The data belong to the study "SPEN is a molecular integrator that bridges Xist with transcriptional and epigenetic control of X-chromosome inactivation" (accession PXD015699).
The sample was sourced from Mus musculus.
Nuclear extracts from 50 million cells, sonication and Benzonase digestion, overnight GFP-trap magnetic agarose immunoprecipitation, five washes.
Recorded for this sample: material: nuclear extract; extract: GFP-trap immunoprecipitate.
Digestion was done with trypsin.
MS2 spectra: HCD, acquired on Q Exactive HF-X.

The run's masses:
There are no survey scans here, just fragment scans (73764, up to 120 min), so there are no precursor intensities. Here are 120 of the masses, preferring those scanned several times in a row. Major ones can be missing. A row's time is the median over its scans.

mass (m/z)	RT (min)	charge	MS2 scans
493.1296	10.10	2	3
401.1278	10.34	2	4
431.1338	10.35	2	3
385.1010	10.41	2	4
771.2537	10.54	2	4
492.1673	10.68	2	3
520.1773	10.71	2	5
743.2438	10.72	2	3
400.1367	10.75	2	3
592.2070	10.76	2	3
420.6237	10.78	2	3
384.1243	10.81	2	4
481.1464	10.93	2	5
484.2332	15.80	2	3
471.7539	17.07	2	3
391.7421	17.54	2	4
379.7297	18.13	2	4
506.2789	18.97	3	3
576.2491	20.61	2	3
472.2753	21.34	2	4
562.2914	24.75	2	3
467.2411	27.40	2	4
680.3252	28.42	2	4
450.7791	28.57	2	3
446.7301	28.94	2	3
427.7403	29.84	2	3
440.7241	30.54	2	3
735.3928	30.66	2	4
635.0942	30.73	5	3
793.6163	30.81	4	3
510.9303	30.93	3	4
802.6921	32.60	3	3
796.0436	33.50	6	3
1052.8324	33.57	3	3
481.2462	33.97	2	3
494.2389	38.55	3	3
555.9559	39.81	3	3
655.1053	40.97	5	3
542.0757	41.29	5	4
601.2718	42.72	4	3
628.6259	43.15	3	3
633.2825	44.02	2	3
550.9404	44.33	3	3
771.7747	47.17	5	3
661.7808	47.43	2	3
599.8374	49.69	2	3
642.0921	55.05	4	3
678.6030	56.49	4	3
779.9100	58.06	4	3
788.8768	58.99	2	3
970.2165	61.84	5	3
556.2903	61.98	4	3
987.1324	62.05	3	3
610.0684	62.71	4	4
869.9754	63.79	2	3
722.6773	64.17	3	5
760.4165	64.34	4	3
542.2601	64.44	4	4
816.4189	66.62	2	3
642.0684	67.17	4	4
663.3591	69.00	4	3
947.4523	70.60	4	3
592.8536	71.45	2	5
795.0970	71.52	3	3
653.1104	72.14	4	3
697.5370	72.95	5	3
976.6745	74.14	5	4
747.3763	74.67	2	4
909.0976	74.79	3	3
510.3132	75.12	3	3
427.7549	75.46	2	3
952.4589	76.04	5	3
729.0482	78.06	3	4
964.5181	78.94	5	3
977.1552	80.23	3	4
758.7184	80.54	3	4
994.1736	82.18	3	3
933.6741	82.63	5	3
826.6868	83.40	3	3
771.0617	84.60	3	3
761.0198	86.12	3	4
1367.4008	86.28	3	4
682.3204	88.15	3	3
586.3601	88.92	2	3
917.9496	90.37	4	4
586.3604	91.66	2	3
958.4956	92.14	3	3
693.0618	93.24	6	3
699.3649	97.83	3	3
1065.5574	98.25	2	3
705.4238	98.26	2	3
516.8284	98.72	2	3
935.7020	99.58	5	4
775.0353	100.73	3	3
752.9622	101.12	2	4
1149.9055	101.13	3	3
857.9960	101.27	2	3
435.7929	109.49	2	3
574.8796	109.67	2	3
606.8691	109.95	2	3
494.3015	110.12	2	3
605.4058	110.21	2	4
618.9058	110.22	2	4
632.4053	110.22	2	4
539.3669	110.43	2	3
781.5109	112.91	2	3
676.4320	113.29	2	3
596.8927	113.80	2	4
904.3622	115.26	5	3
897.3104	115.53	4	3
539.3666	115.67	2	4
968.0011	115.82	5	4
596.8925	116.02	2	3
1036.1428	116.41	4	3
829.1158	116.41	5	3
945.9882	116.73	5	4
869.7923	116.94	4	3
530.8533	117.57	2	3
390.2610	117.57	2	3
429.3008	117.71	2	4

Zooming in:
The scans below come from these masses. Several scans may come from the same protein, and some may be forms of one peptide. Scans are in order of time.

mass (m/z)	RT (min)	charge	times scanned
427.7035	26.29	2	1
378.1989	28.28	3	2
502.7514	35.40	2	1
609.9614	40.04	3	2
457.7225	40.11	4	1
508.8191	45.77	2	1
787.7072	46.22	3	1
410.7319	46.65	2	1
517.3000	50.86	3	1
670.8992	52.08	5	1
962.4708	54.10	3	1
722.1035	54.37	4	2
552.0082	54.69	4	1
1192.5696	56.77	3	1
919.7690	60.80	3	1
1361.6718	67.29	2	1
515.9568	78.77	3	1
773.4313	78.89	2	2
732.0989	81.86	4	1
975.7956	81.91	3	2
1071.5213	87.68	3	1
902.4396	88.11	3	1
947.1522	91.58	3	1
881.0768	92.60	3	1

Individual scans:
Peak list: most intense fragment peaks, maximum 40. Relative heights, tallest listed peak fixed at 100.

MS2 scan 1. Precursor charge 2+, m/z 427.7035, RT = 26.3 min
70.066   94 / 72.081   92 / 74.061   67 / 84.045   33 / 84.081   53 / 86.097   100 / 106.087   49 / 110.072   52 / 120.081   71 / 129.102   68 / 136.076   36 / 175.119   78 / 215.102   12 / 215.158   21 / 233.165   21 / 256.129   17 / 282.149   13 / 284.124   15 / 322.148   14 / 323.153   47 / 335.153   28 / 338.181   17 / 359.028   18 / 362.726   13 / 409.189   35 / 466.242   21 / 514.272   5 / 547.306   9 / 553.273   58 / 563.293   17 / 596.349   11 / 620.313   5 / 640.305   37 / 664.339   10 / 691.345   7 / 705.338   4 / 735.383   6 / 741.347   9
Matched peaks:
- 175.119: y1
- 338.181: y2
- 466.242: y3
- 553.273: y4
- 640.305: y5
- 741.347: y6
- 215.102: b2
- 284.124: b3-H2O
- 74.061: immonium T
- 84.045: immonium Q-NH3
- 136.076: immonium Y
Best candidate: [Acetyl]-ATSSQYR (99%)

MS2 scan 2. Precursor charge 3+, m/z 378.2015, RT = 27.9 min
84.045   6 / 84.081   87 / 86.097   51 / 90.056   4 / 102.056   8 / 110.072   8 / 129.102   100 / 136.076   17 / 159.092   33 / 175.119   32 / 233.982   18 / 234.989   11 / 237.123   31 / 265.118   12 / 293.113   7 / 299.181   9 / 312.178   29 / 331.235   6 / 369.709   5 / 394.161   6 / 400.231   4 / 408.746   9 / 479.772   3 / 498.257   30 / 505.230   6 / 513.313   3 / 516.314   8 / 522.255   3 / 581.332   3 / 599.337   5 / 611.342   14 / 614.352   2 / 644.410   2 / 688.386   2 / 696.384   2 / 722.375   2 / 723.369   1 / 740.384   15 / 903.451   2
Matched peaks:
- 175.119: y1
- 312.178: y2
- 498.257: y3
- 611.342: y4
- 740.384: y5
- 903.451: y6
- 522.255: b4
- 722.375: y5-H2O
- 505.230: b4-NH3
- 237.123: int(TY-CO)
- 265.118: int(TY)
- 293.113: int(YE)
- 394.161: int(TYE)
- 84.045: immonium E-H2O
- 84.081: immonium K-NH3
- 86.097: immonium L/I
- 102.056: immonium E
- 110.072: immonium H
- 136.076: immonium Y
- 159.092: immonium W
Best candidate: KTYEIWHR (99%)

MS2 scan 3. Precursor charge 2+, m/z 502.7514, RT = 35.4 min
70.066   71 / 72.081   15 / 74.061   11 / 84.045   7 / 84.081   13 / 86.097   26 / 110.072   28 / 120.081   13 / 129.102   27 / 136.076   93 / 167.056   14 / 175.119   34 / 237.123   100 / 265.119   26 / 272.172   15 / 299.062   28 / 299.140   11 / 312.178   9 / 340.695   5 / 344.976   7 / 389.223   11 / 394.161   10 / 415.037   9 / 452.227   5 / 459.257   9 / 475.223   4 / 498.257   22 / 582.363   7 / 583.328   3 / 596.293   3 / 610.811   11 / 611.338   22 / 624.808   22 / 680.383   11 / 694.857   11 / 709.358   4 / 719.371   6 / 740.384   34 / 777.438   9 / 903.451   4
Against scan 2, this peptide measures about 128.09 Da lighter. The peaks in common include scan 2's y1, y2, y3, y4, y5 and y6. Moved by the same mass: that scan's b4 to 394.161 (b3 here).
Matched peaks:
- 175.119: y1
- 312.178: y2
- 498.257: y3
- 611.338: y4
- 740.384: y5
- 903.451: y6
- 452.227: y6++
- 265.119: b2
- 394.161: b3
- 74.061: a1
- 237.123: a2
- 84.045: immonium E-H2O
- 86.097: immonium L/I
- 110.072: immonium H
- 136.076: immonium Y
Best candidate: TYEIWHR (99%)

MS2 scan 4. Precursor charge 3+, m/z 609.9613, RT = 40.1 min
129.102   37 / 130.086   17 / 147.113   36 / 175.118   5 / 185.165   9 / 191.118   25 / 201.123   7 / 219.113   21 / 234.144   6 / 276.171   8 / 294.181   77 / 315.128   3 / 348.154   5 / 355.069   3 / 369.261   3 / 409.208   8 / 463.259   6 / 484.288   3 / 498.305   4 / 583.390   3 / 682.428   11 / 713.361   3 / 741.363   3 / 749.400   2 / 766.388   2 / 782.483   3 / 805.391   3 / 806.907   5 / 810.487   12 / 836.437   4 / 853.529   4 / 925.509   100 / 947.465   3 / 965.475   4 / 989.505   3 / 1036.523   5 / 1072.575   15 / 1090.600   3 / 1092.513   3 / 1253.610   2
Matched peaks:
- 147.113: y1
- 234.144: y2
- 484.288: y4
- 749.400: y6
- 836.437: y7
- 965.475: y8
- 1036.523: y9
- 805.391: y14++
- 219.113: b2
- 348.154: b3
- 129.102: y1-H2O
- 130.086: y1-NH3
- 947.465: y8-H2O
- 191.118: a2
Best candidate: FAEVECLAESHQHLSK (99%)

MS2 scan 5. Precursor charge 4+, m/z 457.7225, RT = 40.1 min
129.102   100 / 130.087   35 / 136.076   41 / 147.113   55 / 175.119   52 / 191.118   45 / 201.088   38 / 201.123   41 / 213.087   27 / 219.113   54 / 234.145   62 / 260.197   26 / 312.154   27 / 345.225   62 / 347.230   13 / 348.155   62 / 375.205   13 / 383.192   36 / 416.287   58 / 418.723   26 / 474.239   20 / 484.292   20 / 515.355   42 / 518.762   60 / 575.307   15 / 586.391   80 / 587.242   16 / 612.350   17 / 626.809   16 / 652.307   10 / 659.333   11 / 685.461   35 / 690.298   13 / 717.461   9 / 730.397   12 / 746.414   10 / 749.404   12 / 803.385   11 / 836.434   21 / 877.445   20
Same neutral mass as scan 4, in a different charge state and at about the same time. Recurring here: scan 4's b2, b3, y1, y2, y4, y6 and y7.
Matched peaks:
- 147.113: y1
- 234.145: y2
- 347.230: y3
- 484.292: y4
- 612.350: y5
- 749.404: y6
- 375.205: y6++
- 836.434: y7
- 418.723: y7++
- 518.762: y9++
- 575.307: y10++
- 626.809: y11++
- 219.113: b2
- 348.155: b3
- 129.102: y1-H2O
- 130.087: y1-NH3
- 474.239: y8-H2O++
- 191.118: a2
- 201.088: int(AE)
- 201.123: int(LS)
Best candidate: FAEVECLAESHQHLSK (99%)

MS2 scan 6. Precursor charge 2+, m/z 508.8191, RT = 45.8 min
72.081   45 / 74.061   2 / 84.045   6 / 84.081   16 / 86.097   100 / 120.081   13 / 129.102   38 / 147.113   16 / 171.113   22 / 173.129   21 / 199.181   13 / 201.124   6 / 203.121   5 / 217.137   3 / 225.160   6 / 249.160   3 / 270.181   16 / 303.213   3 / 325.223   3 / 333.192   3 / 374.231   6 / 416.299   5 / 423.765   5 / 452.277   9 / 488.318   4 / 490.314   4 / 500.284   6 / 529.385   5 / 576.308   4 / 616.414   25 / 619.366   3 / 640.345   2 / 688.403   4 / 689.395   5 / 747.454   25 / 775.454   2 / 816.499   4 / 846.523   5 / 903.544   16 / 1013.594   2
Matched peaks:
- 147.113: y1
- 303.213: y2
- 416.299: y3
- 529.385: y4
- 616.414: y5
- 747.454: y6
- 374.231: y6++
- 846.523: y7
- 423.765: y7++
- 903.544: y8
- 452.277: y8++
- 171.113: b2
- 270.181: b3
- 129.102: y1-H2O
- 173.129: int(SL-CO)
- 201.124: int(SL)
- 72.081: immonium V
- 84.081: immonium K-NH3
- 86.097: immonium L/I
Best candidate: IGVMSLIRK (99%)

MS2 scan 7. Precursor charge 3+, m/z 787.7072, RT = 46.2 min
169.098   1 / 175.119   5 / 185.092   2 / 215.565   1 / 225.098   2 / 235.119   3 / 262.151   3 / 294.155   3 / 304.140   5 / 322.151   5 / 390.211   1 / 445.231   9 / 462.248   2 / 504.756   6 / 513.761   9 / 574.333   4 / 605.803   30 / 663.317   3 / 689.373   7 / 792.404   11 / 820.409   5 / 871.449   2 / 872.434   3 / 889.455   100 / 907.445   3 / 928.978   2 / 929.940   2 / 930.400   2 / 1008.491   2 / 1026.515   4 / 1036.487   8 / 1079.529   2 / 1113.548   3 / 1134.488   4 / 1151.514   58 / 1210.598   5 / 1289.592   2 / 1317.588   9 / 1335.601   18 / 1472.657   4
Matched peaks:
- 175.119: y1
- 390.211: y3
- 574.333: y5
- 792.404: y7
- 889.455: y8
- 445.231: y8++
- 1026.515: y9
- 513.761: y9++
- 1113.548: y10
- 1210.598: y11
- 605.803: y11++
- 663.317: y12++
- 462.248: b4
- 689.373: b6
- 820.409: b7
- 907.445: b8
- 1036.487: b9
- 1151.514: b10
- 1335.601: b12
- 1472.657: b13
- 871.449: y8-H2O
- 872.434: y8-NH3
- 504.756: y9-H2O++
- 1134.488: b10-NH3
- 1317.588: b12-H2O
- 1008.491: a9
- 185.092: int(PS)
- 225.098: int(SH)
- 235.119: int(HP)
- 304.140: int(PSH-H2O)
- 322.151: int(PSH)
Best candidate: RAAYLNMSEDPSHPSMALNTR (99%)

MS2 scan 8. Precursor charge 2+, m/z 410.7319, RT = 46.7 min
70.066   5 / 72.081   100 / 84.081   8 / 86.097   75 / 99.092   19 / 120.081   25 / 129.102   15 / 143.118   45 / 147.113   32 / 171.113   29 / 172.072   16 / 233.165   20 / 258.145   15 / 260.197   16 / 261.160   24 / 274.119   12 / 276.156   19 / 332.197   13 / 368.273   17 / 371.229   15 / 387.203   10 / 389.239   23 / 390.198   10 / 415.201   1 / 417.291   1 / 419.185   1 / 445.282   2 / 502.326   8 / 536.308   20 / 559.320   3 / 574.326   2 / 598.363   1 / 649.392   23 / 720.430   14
Matched peaks:
- 147.113: y1
- 260.197: y2
- 389.239: y3
- 502.326: y4
- 649.392: y5
- 172.072: b2
- 129.102: y1-H2O
- 371.229: y3-H2O
- 415.201: b4-NH3
- 84.081: immonium K-NH3
- 86.097: immonium L/I
- 120.081: immonium F
Best candidate: GNFLEIK (99%)

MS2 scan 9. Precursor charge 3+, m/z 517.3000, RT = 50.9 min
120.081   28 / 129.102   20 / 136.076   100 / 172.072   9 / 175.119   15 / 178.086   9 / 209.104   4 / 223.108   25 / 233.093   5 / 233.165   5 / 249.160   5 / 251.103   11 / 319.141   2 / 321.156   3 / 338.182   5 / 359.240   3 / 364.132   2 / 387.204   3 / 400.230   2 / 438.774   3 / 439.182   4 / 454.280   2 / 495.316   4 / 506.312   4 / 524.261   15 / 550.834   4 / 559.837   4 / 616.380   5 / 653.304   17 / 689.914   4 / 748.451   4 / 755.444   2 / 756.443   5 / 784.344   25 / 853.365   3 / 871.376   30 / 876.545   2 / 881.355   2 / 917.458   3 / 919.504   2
Matched peaks:
- 175.119: y1
- 359.240: y3
- 506.312: y4
- 748.451: y6
- 876.545: y7
- 438.774: y7++
- 495.316: y8++
- 559.837: y9++
- 616.380: y10++
- 689.914: y11++
- 172.072: b2
- 319.141: b3
- 550.834: y9-H2O++
- 120.081: immonium F
Best candidate: GNFLEIKNKFLAR (99%)

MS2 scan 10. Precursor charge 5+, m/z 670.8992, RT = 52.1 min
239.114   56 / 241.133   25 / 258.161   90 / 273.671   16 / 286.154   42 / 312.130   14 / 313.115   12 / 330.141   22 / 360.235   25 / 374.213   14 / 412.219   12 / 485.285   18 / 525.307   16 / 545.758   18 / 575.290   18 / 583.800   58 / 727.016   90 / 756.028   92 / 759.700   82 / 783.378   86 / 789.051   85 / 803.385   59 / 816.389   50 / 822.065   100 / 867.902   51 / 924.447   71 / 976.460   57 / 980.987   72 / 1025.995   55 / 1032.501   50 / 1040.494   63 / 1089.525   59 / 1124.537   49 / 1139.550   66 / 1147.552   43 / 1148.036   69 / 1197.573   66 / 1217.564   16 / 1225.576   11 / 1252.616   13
Matched peaks: none
Best candidate: unassigned

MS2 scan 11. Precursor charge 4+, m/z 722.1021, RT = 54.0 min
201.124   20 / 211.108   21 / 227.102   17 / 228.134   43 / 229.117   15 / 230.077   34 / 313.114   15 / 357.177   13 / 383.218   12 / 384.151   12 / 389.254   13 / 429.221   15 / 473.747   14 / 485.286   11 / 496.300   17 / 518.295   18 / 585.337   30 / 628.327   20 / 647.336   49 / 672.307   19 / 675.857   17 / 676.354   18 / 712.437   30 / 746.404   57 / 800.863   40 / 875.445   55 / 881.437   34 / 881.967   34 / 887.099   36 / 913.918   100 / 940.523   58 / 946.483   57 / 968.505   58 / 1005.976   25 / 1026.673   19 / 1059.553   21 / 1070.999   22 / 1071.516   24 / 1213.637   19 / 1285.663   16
Matched peaks:
- 389.254: y3
- 518.295: y4
- 647.336: y5
- 746.404: y6
- 875.445: y7
- 946.483: y8
- 473.747: y8++
- 1285.663: y11
- 429.221: y11+++
- 228.134: b2
- 357.177: b3
- 800.863: b13++
- 913.918: b15++
- 1005.976: b17++
- 211.108: b2-NH3
- 201.124: int(EV-CO)
- 227.102: int(PE)
- 229.117: int(EV)
Best candidate: VQEFEHVNGRWSMPELAEVEENKK (90%)

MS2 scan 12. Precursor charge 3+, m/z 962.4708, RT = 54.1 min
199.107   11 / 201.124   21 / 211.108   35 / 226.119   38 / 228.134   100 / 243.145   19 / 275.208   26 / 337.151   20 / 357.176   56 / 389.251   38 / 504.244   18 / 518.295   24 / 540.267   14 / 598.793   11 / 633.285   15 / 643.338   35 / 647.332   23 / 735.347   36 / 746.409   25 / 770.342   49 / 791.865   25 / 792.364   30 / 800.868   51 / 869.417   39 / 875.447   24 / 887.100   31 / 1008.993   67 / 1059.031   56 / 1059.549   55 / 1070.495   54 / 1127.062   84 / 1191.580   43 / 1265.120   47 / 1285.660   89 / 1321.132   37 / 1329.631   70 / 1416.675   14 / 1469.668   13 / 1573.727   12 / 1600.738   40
Same neutral mass as scan 11, in a different charge state and at about the same time. Shared peaks include that scan's b3, b13++, y3, y4, y5, y6, y7 and y11.
Matched peaks:
- 275.208: y2
- 389.251: y3
- 518.295: y4
- 647.332: y5
- 746.409: y6
- 875.447: y7
- 1059.549: y9
- 1285.660: y11
- 643.338: y11++
- 1008.993: y17++
- 1127.062: y19++
- 1191.580: y20++
- 1265.120: y21++
- 1329.631: y22++
- 228.134: b2
- 357.176: b3
- 504.244: b4
- 633.285: b5
- 770.342: b6
- 869.417: b7
- 598.793: b10++
- 1469.668: b12
- 735.347: b12++
- 1600.738: b13
- 800.868: b13++
- 1070.495: b18++
- 1321.132: y22-NH3++
- 211.108: b2-NH3
- 791.865: b13-H2O++
- 792.364: b13-NH3++
- 243.145: int(NK)
- 540.267: int(PELAE)
Best candidate: VQEFEHVNGRWSMPELAEVEENKK (99%)

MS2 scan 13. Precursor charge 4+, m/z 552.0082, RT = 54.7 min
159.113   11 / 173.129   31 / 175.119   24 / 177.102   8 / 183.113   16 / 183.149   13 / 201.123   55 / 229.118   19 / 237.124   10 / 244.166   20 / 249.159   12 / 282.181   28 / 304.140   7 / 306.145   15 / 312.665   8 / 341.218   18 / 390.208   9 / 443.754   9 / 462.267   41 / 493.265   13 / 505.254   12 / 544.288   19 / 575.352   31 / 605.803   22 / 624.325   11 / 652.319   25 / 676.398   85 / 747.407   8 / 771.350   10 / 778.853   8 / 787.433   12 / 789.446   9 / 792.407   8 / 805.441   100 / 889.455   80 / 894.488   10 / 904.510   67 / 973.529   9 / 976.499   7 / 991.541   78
Relative to scan 7, the neutral mass is about 156.10 Da lighter. The peaks in common include scan 7's y1, y3, y7, y8 and y11++. Moved by the same mass: that scan's b4 to 306.145 (b3 here).
Matched peaks:
- 175.119: y1
- 390.208: y3
- 792.407: y7
- 889.455: y8
- 605.803: y11++
- 771.350: y14++
- 306.145: b3
Best candidate: AAYLNMSEDPSHPSMALNTR (90%)
Probably co-isolated: ISVETISSLR (2+), giving b2 201.123, y4 462.267, y5 575.352, y6 676.398, y7 805.441, y8 904.510, y9 991.541

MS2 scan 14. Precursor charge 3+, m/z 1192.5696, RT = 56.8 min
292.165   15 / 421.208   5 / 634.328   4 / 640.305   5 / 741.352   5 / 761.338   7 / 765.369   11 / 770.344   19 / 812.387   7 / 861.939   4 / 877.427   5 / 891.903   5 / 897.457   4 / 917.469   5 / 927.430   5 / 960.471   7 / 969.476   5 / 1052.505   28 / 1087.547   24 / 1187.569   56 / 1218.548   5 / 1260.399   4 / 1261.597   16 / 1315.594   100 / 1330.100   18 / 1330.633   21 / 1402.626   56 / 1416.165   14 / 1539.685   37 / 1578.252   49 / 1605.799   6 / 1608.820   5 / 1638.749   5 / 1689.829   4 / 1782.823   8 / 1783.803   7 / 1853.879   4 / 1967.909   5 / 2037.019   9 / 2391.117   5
Matched peaks:
- 640.305: y5
- 741.352: y6
- 812.387: y7
- 1218.548: y11
- 1315.594: y12
- 1402.626: y13
- 1539.685: y14
- 770.344: y14++
- 1638.749: y15
- 1782.823: y17
- 891.903: y17++
- 927.430: y18++
- 1967.909: y19
- 2391.117: y24
- 1261.597: y25++
- 1330.100: y26++
- 1416.165: y28++
- 1578.252: y31++
- 1052.505: y31+++
- 421.208: b3
- 917.469: b8
- 1608.820: b15
- 861.939: b16++
- 897.457: b17++
- 969.476: b19++
- 2037.019: b20
- 1087.547: b21++
- 761.338: y14-H2O++
- 1187.569: y24-NH3++
- 960.471: b19-H2O++
- 292.165: int(YK)
- 634.328: int(PNLTAH)
Best candidate: [Acetyl]-SYKPNLTAHMPAAALNAGSVHSPSTSMATSSQYR (90%)

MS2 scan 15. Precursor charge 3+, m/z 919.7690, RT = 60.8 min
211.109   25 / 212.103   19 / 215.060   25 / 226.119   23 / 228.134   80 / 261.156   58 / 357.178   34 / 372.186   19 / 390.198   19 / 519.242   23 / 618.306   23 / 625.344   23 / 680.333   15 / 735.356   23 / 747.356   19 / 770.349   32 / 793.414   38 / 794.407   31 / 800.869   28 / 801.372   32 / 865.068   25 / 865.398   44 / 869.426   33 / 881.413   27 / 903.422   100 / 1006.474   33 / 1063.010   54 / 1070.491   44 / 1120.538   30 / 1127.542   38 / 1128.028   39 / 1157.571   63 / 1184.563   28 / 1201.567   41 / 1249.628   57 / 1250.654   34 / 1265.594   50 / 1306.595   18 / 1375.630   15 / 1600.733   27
Against scan 11, the neutral mass is about 128.09 Da lighter. Recurring here: that scan's b2, b3 and b13++. Moved by the same mass: scan 11's y3 to 261.156 (y2 here), y4 to 390.198 (y3 here), y5 to 519.242 (y4 here), y6 to 618.306 (y5 here), y7 to 747.356 (y6 here).
Matched peaks:
- 261.156: y2
- 390.198: y3
- 519.242: y4
- 618.306: y5
- 747.356: y6
- 1157.571: y10
- 1375.630: y12
- 1063.010: y18++
- 1127.542: y19++
- 1265.594: y21++
- 228.134: b2
- 357.178: b3
- 770.349: b6
- 869.426: b7
- 735.356: b12++
- 1600.733: b13
- 800.869: b13++
- 1070.491: b18++
- 1184.563: b20++
- 372.186: y3-H2O
- 801.372: y7-NH3
- 211.109: b2-NH3
Best candidate: VQEFEHVNGRWSMPELAEVEENK (99%)

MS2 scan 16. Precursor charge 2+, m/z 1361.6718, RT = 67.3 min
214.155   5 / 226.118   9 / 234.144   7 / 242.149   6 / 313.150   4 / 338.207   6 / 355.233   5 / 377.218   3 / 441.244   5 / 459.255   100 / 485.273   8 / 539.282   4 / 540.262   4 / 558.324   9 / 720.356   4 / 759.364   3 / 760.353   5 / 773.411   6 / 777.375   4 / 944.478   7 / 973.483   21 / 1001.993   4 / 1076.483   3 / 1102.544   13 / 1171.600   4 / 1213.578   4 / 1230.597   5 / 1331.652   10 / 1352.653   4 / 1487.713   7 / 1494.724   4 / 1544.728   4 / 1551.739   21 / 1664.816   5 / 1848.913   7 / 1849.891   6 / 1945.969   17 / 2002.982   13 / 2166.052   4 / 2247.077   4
Matched peaks:
- 234.144: y2
- 459.255: y4
- 558.324: y5
- 773.411: y7
- 944.478: y9
- 1102.544: y11
- 1230.597: y12
- 1331.652: y13
- 1494.724: y14
- 1551.739: y15
- 1664.816: y16
- 1848.913: y18
- 1945.969: y19
- 973.483: y19++
- 2002.982: y20
- 1001.993: y20++
- 2166.052: y21
- 242.149: b2
- 355.233: b3
- 720.356: b6
- 777.375: b7
- 1171.600: b11
- 441.244: y4-H2O
- 1213.578: y12-NH3
- 338.207: b3-NH3
- 539.282: b5-H2O
- 540.262: b5-NH3
- 759.364: b7-H2O
- 760.353: b7-NH3
- 214.155: a2
- 1352.653: precursor-H2O++
- 226.118: int(PQ)
- 313.150: int(PQS)
Best candidate: QLLSDYGPPSLGYTQGTGNSQVPQSK (99%)

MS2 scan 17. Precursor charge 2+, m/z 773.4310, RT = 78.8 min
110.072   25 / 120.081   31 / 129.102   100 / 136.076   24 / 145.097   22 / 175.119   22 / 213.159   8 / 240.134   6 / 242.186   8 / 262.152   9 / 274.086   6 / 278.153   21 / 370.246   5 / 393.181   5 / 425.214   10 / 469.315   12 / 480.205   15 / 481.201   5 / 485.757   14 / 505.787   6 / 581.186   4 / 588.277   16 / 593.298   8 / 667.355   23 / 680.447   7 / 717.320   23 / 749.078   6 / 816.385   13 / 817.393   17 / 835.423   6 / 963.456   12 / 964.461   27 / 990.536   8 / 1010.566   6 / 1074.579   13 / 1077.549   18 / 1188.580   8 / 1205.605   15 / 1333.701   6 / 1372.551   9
Matched peaks:
- 278.153: y2
- 393.181: y3
- 593.298: y5
- 835.423: y7
- 964.461: y8
- 1077.549: y9
- 1205.605: y10
- 1333.701: y11
- 667.355: y11++
- 213.159: b2
- 469.315: b4
- 129.102: y1-H2O
- 1188.580: y10-NH3
- 370.246: int(LKQ)
Best candidate: VLKQLEELLSDMK (99%)

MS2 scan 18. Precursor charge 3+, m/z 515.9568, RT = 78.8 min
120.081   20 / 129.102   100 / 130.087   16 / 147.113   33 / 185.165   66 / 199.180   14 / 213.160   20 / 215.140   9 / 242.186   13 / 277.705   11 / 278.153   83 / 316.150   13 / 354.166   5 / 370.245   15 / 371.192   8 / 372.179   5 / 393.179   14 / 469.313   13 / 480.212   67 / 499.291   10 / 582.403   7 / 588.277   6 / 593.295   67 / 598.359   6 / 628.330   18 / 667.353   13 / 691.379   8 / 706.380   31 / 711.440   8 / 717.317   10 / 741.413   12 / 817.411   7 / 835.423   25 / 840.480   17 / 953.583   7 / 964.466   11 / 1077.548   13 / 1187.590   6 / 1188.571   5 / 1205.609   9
The same neutral mass as scan 17, at another charge and at about the same time. Recurring here: that scan's y2, y3, y5, y7, y8, y9, y10 and y11++.
Matched peaks:
- 147.113: y1
- 278.153: y2
- 393.179: y3
- 480.212: y4
- 593.295: y5
- 706.380: y6
- 835.423: y7
- 964.466: y8
- 1077.548: y9
- 1205.609: y10
- 667.353: y11++
- 213.160: b2
- 469.313: b4
- 582.403: b5
- 711.440: b6
- 840.480: b7
- 129.102: y1-H2O
- 130.087: y1-NH3
- 817.411: y7-H2O
- 1187.590: y10-H2O
- 1188.571: y10-NH3
- 691.379: b12-H2O++
- 185.165: a2
- 242.186: int(LK)
- 316.150: int(LSD)
- 354.166: int(LEE-H2O)
- 370.245: int(LKQ)
- 371.192: int(QLE)
- 372.179: int(LEE)
Best candidate: VLKQLEELLSDMK (99%)

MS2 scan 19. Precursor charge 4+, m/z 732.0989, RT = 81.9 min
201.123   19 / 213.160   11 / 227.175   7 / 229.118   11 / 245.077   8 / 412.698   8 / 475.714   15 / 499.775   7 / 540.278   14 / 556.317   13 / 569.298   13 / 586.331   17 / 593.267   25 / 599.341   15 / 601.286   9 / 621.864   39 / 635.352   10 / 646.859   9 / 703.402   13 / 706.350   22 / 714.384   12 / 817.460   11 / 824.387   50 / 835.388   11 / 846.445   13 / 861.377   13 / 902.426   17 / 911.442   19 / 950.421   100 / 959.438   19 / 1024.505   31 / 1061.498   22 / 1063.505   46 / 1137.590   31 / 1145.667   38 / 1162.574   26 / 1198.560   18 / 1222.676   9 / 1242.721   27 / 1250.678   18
Matched peaks:
- 861.377: y6
- 1061.498: y8
- 1198.560: y9
- 959.438: y16++
- 824.387: b6
- 412.698: b6++
Best candidate: QRFMFNIADGGFTELHSLWQNEER (60%)

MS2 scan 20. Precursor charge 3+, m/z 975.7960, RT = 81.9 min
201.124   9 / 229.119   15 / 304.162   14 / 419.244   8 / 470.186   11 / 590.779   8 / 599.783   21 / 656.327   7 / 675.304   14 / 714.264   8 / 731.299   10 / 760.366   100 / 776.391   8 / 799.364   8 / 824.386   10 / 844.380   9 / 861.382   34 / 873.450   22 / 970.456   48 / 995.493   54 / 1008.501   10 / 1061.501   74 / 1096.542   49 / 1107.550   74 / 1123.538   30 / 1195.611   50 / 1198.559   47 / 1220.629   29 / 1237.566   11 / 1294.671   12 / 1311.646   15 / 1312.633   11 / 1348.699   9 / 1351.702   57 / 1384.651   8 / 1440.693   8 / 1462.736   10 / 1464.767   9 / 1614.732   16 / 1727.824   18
Matched peaks:
- 304.162: y2
- 675.304: y5
- 861.382: y6
- 1061.501: y8
- 1198.559: y9
- 599.783: y9++
- 1311.646: y10
- 656.327: y10++
- 1440.693: y11
- 824.386: b6
- 1008.501: b8
- 1123.538: b9
- 590.779: b10++
- 1237.566: b11
- 1384.651: b12
- 1614.732: b14
- 1727.824: b15
- 799.364: b14-NH3++
Best candidate: QRFMFNIADGGFTELHSLWQNEER (99%)
Probably co-isolated: LDDGSIGVVTPYADQVFR (2+), giving b2 229.119, y8 995.493, y9 1096.542, y10 1195.611, y11 1294.671, y12 1351.702

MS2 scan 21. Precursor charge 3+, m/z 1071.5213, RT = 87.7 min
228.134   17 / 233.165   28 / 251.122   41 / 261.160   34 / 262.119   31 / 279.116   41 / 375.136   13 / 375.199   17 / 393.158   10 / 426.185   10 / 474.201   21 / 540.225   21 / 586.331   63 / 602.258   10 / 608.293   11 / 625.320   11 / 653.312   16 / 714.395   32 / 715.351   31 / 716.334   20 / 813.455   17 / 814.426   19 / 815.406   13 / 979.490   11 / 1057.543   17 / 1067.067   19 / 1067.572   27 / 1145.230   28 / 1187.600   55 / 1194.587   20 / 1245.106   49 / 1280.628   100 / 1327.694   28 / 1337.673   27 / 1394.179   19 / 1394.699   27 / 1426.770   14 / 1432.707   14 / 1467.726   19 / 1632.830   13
Matched peaks:
- 1432.707: y12
- 1632.830: y14
- 1187.600: y21++
- 1245.106: y22++
- 1280.628: y23++
- 1394.179: y25++
- 1467.726: y26++
- 279.116: b2
- 426.185: b3
- 540.225: b4
- 653.312: b5
- 251.122: a2
- 625.320: a5
- 262.119: int(GGF)
- 375.199: int(FNI)
- 393.158: int(MFN)
Best candidate: FMFNIADGGFTELHSLWQNEERAATVTK (90%)

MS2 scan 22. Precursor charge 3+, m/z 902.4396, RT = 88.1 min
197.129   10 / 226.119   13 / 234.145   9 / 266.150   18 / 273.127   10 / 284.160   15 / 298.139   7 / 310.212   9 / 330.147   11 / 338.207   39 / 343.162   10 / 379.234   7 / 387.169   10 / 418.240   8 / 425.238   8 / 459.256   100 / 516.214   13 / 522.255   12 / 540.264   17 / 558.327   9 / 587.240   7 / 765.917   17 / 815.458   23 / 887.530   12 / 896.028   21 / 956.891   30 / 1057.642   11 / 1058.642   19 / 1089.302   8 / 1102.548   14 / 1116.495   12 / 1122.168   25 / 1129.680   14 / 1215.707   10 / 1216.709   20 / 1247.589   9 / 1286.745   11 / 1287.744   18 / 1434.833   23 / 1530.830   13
Against scan 16, this peptide measures about 17.03 Da lighter. Shared peaks include that scan's y2, y4, y5 and y11. Moved by the same mass: scan 16's b3 to 338.207.
Matched peaks:
- 234.145: y2
- 459.256: y4
- 558.327: y5
- 1102.548: y11
- 338.207: b3
- 425.238: b4
- 540.264: b5
- 522.255: b5-H2O
- 197.129: a2
- 310.212: a3
Best candidate: [Gln->pyro-Glu]-QLLSDYGPPSLGYTQGTGNSQVPQSK (90%)

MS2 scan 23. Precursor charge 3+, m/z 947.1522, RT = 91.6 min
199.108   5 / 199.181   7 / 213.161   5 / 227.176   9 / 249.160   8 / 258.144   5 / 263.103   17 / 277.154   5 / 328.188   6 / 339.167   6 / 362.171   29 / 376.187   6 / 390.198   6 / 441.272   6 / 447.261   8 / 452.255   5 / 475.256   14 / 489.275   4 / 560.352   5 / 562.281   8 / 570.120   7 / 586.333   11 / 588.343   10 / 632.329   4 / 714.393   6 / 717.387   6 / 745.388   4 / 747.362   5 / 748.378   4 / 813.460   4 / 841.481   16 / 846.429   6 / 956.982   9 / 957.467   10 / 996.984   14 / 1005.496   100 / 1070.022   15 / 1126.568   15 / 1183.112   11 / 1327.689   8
Matched peaks:
- 390.198: y3
- 562.281: y5
- 956.982: y16++
- 1005.496: y17++
- 1070.022: y18++
- 1126.568: y19++
- 1183.112: y20++
- 263.103: b2
- 362.171: b3
- 475.256: b4
- 588.343: b5
- 258.144: y2-H2O
- 632.329: y11-H2O++
- 996.984: y17-NH3++
- 447.261: a4
- 199.181: int(IL-CO)
- 213.161: int(VI)
- 227.176: int(IL)
- 328.188: int(DVI)
- 441.272: int(DVIL)
Best candidate: FDVILLEPPLEEYYRETGITANEK (90%)

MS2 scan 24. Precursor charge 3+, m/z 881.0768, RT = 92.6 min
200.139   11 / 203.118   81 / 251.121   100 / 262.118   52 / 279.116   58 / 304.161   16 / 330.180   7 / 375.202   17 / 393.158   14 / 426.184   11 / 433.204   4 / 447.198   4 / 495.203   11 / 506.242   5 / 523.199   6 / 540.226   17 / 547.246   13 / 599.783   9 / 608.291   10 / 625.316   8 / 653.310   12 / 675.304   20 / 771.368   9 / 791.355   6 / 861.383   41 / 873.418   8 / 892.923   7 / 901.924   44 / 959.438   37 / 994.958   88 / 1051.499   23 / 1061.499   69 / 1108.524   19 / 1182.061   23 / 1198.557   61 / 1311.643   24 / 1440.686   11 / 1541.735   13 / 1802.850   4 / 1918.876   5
Relative to scan 20, this peptide measures about 284.16 Da lighter. Shared peaks include scan 20's y2, y5, y6, y8, y9, y9++, y10 and y11. Moved by the same mass: scan 20's b6 to 540.226 (b4 here).
Matched peaks:
- 304.161: y2
- 433.204: y3
- 547.246: y4
- 675.304: y5
- 861.383: y6
- 1061.499: y8
- 1198.557: y9
- 599.783: y9++
- 1311.643: y10
- 1440.686: y11
- 1541.735: y12
- 771.368: y12++
- 873.418: y14++
- 1802.850: y15
- 901.924: y15++
- 959.438: y16++
- 994.958: y17++
- 1051.499: y18++
- 1108.524: y19++
- 1182.061: y20++
- 279.116: b2
- 426.184: b3
- 540.226: b4
- 653.310: b5
- 892.923: y15-H2O++
- 523.199: b4-NH3
- 251.121: a2
- 625.316: a5
- 262.118: int(FN)
- 375.202: int(FNI)
- 393.158: int(MFN)
- 506.242: int(MFNI)
Best candidate: FMFNIADGGFTELHSLWQNEER (99%)

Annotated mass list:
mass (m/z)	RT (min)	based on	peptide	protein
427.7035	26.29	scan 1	[Acetyl]-ATSSQYR	Cdk2ap1
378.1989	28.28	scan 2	KTYEIWHR	Chd4
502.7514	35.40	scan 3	TYEIWHR	Chd4
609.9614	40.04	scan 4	FAEVECLAESHQHLSK	Chd4
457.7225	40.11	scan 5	FAEVECLAESHQHLSK	Chd4
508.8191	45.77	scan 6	IGVMSLIRK	Chd4
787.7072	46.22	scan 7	RAAYLNMSEDPSHPSMALNTR	Chd4
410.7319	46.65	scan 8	GNFLEIK	Chd4
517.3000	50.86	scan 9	GNFLEIKNKFLAR	Chd4
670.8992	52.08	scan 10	unlabelled	-
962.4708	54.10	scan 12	VQEFEHVNGRWSMPELAEVEENKK	Chd4
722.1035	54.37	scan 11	VQEFEHVNGRWSMPELAEVEENKK	Chd4
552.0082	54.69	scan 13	AAYLNMSEDPSHPSMALNTR	Chd4
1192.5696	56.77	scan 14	[Acetyl]-SYKPNLTAHMPAAALNAGSVHSPSTSMATSSQYR	Cdk2ap1
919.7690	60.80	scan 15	VQEFEHVNGRWSMPELAEVEENK	Chd4
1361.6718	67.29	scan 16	QLLSDYGPPSLGYTQGTGNSQVPQSK	Cdk2ap1
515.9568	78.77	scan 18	VLKQLEELLSDMK	Chd4
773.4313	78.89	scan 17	VLKQLEELLSDMK	Chd4
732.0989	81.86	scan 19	QRFMFNIADGGFTELHSLWQNEER (uncertain)	Chd4, if the peptide is right
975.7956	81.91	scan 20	QRFMFNIADGGFTELHSLWQNEER	Chd4
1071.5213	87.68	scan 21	FMFNIADGGFTELHSLWQNEERAATVTK	Chd4
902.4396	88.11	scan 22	[Gln->pyro-Glu]-QLLSDYGPPSLGYTQGTGNSQVPQSK	Cdk2ap1
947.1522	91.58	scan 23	FDVILLEPPLEEYYRETGITANEK	Mettl14
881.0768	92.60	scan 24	FMFNIADGGFTELHSLWQNEER	Chd4

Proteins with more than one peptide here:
- Scans 1, 14, 16 and 22: 3 peptides of Cyclin-dependent kinase 2-associated protein 1 (Cdk2ap1, O35207). These scans cover residues 2-61 of its 114 residues.
- Scans 2, 3, 4, 5, 6, 7, 8, 9, 11, 12, 13, 15, 17, 18, 20, 21 and 24: 14 peptides of Chromodomain-helicase-DNA-binding protein 4 (Chd4, Q6PDQ2). These scans cover residues 1489-1497, 1499-1522, 1697-1734, 1775-1787, 1804-1840 and 1856-1868 of its 1915 residues. Scan 19 may belong here too.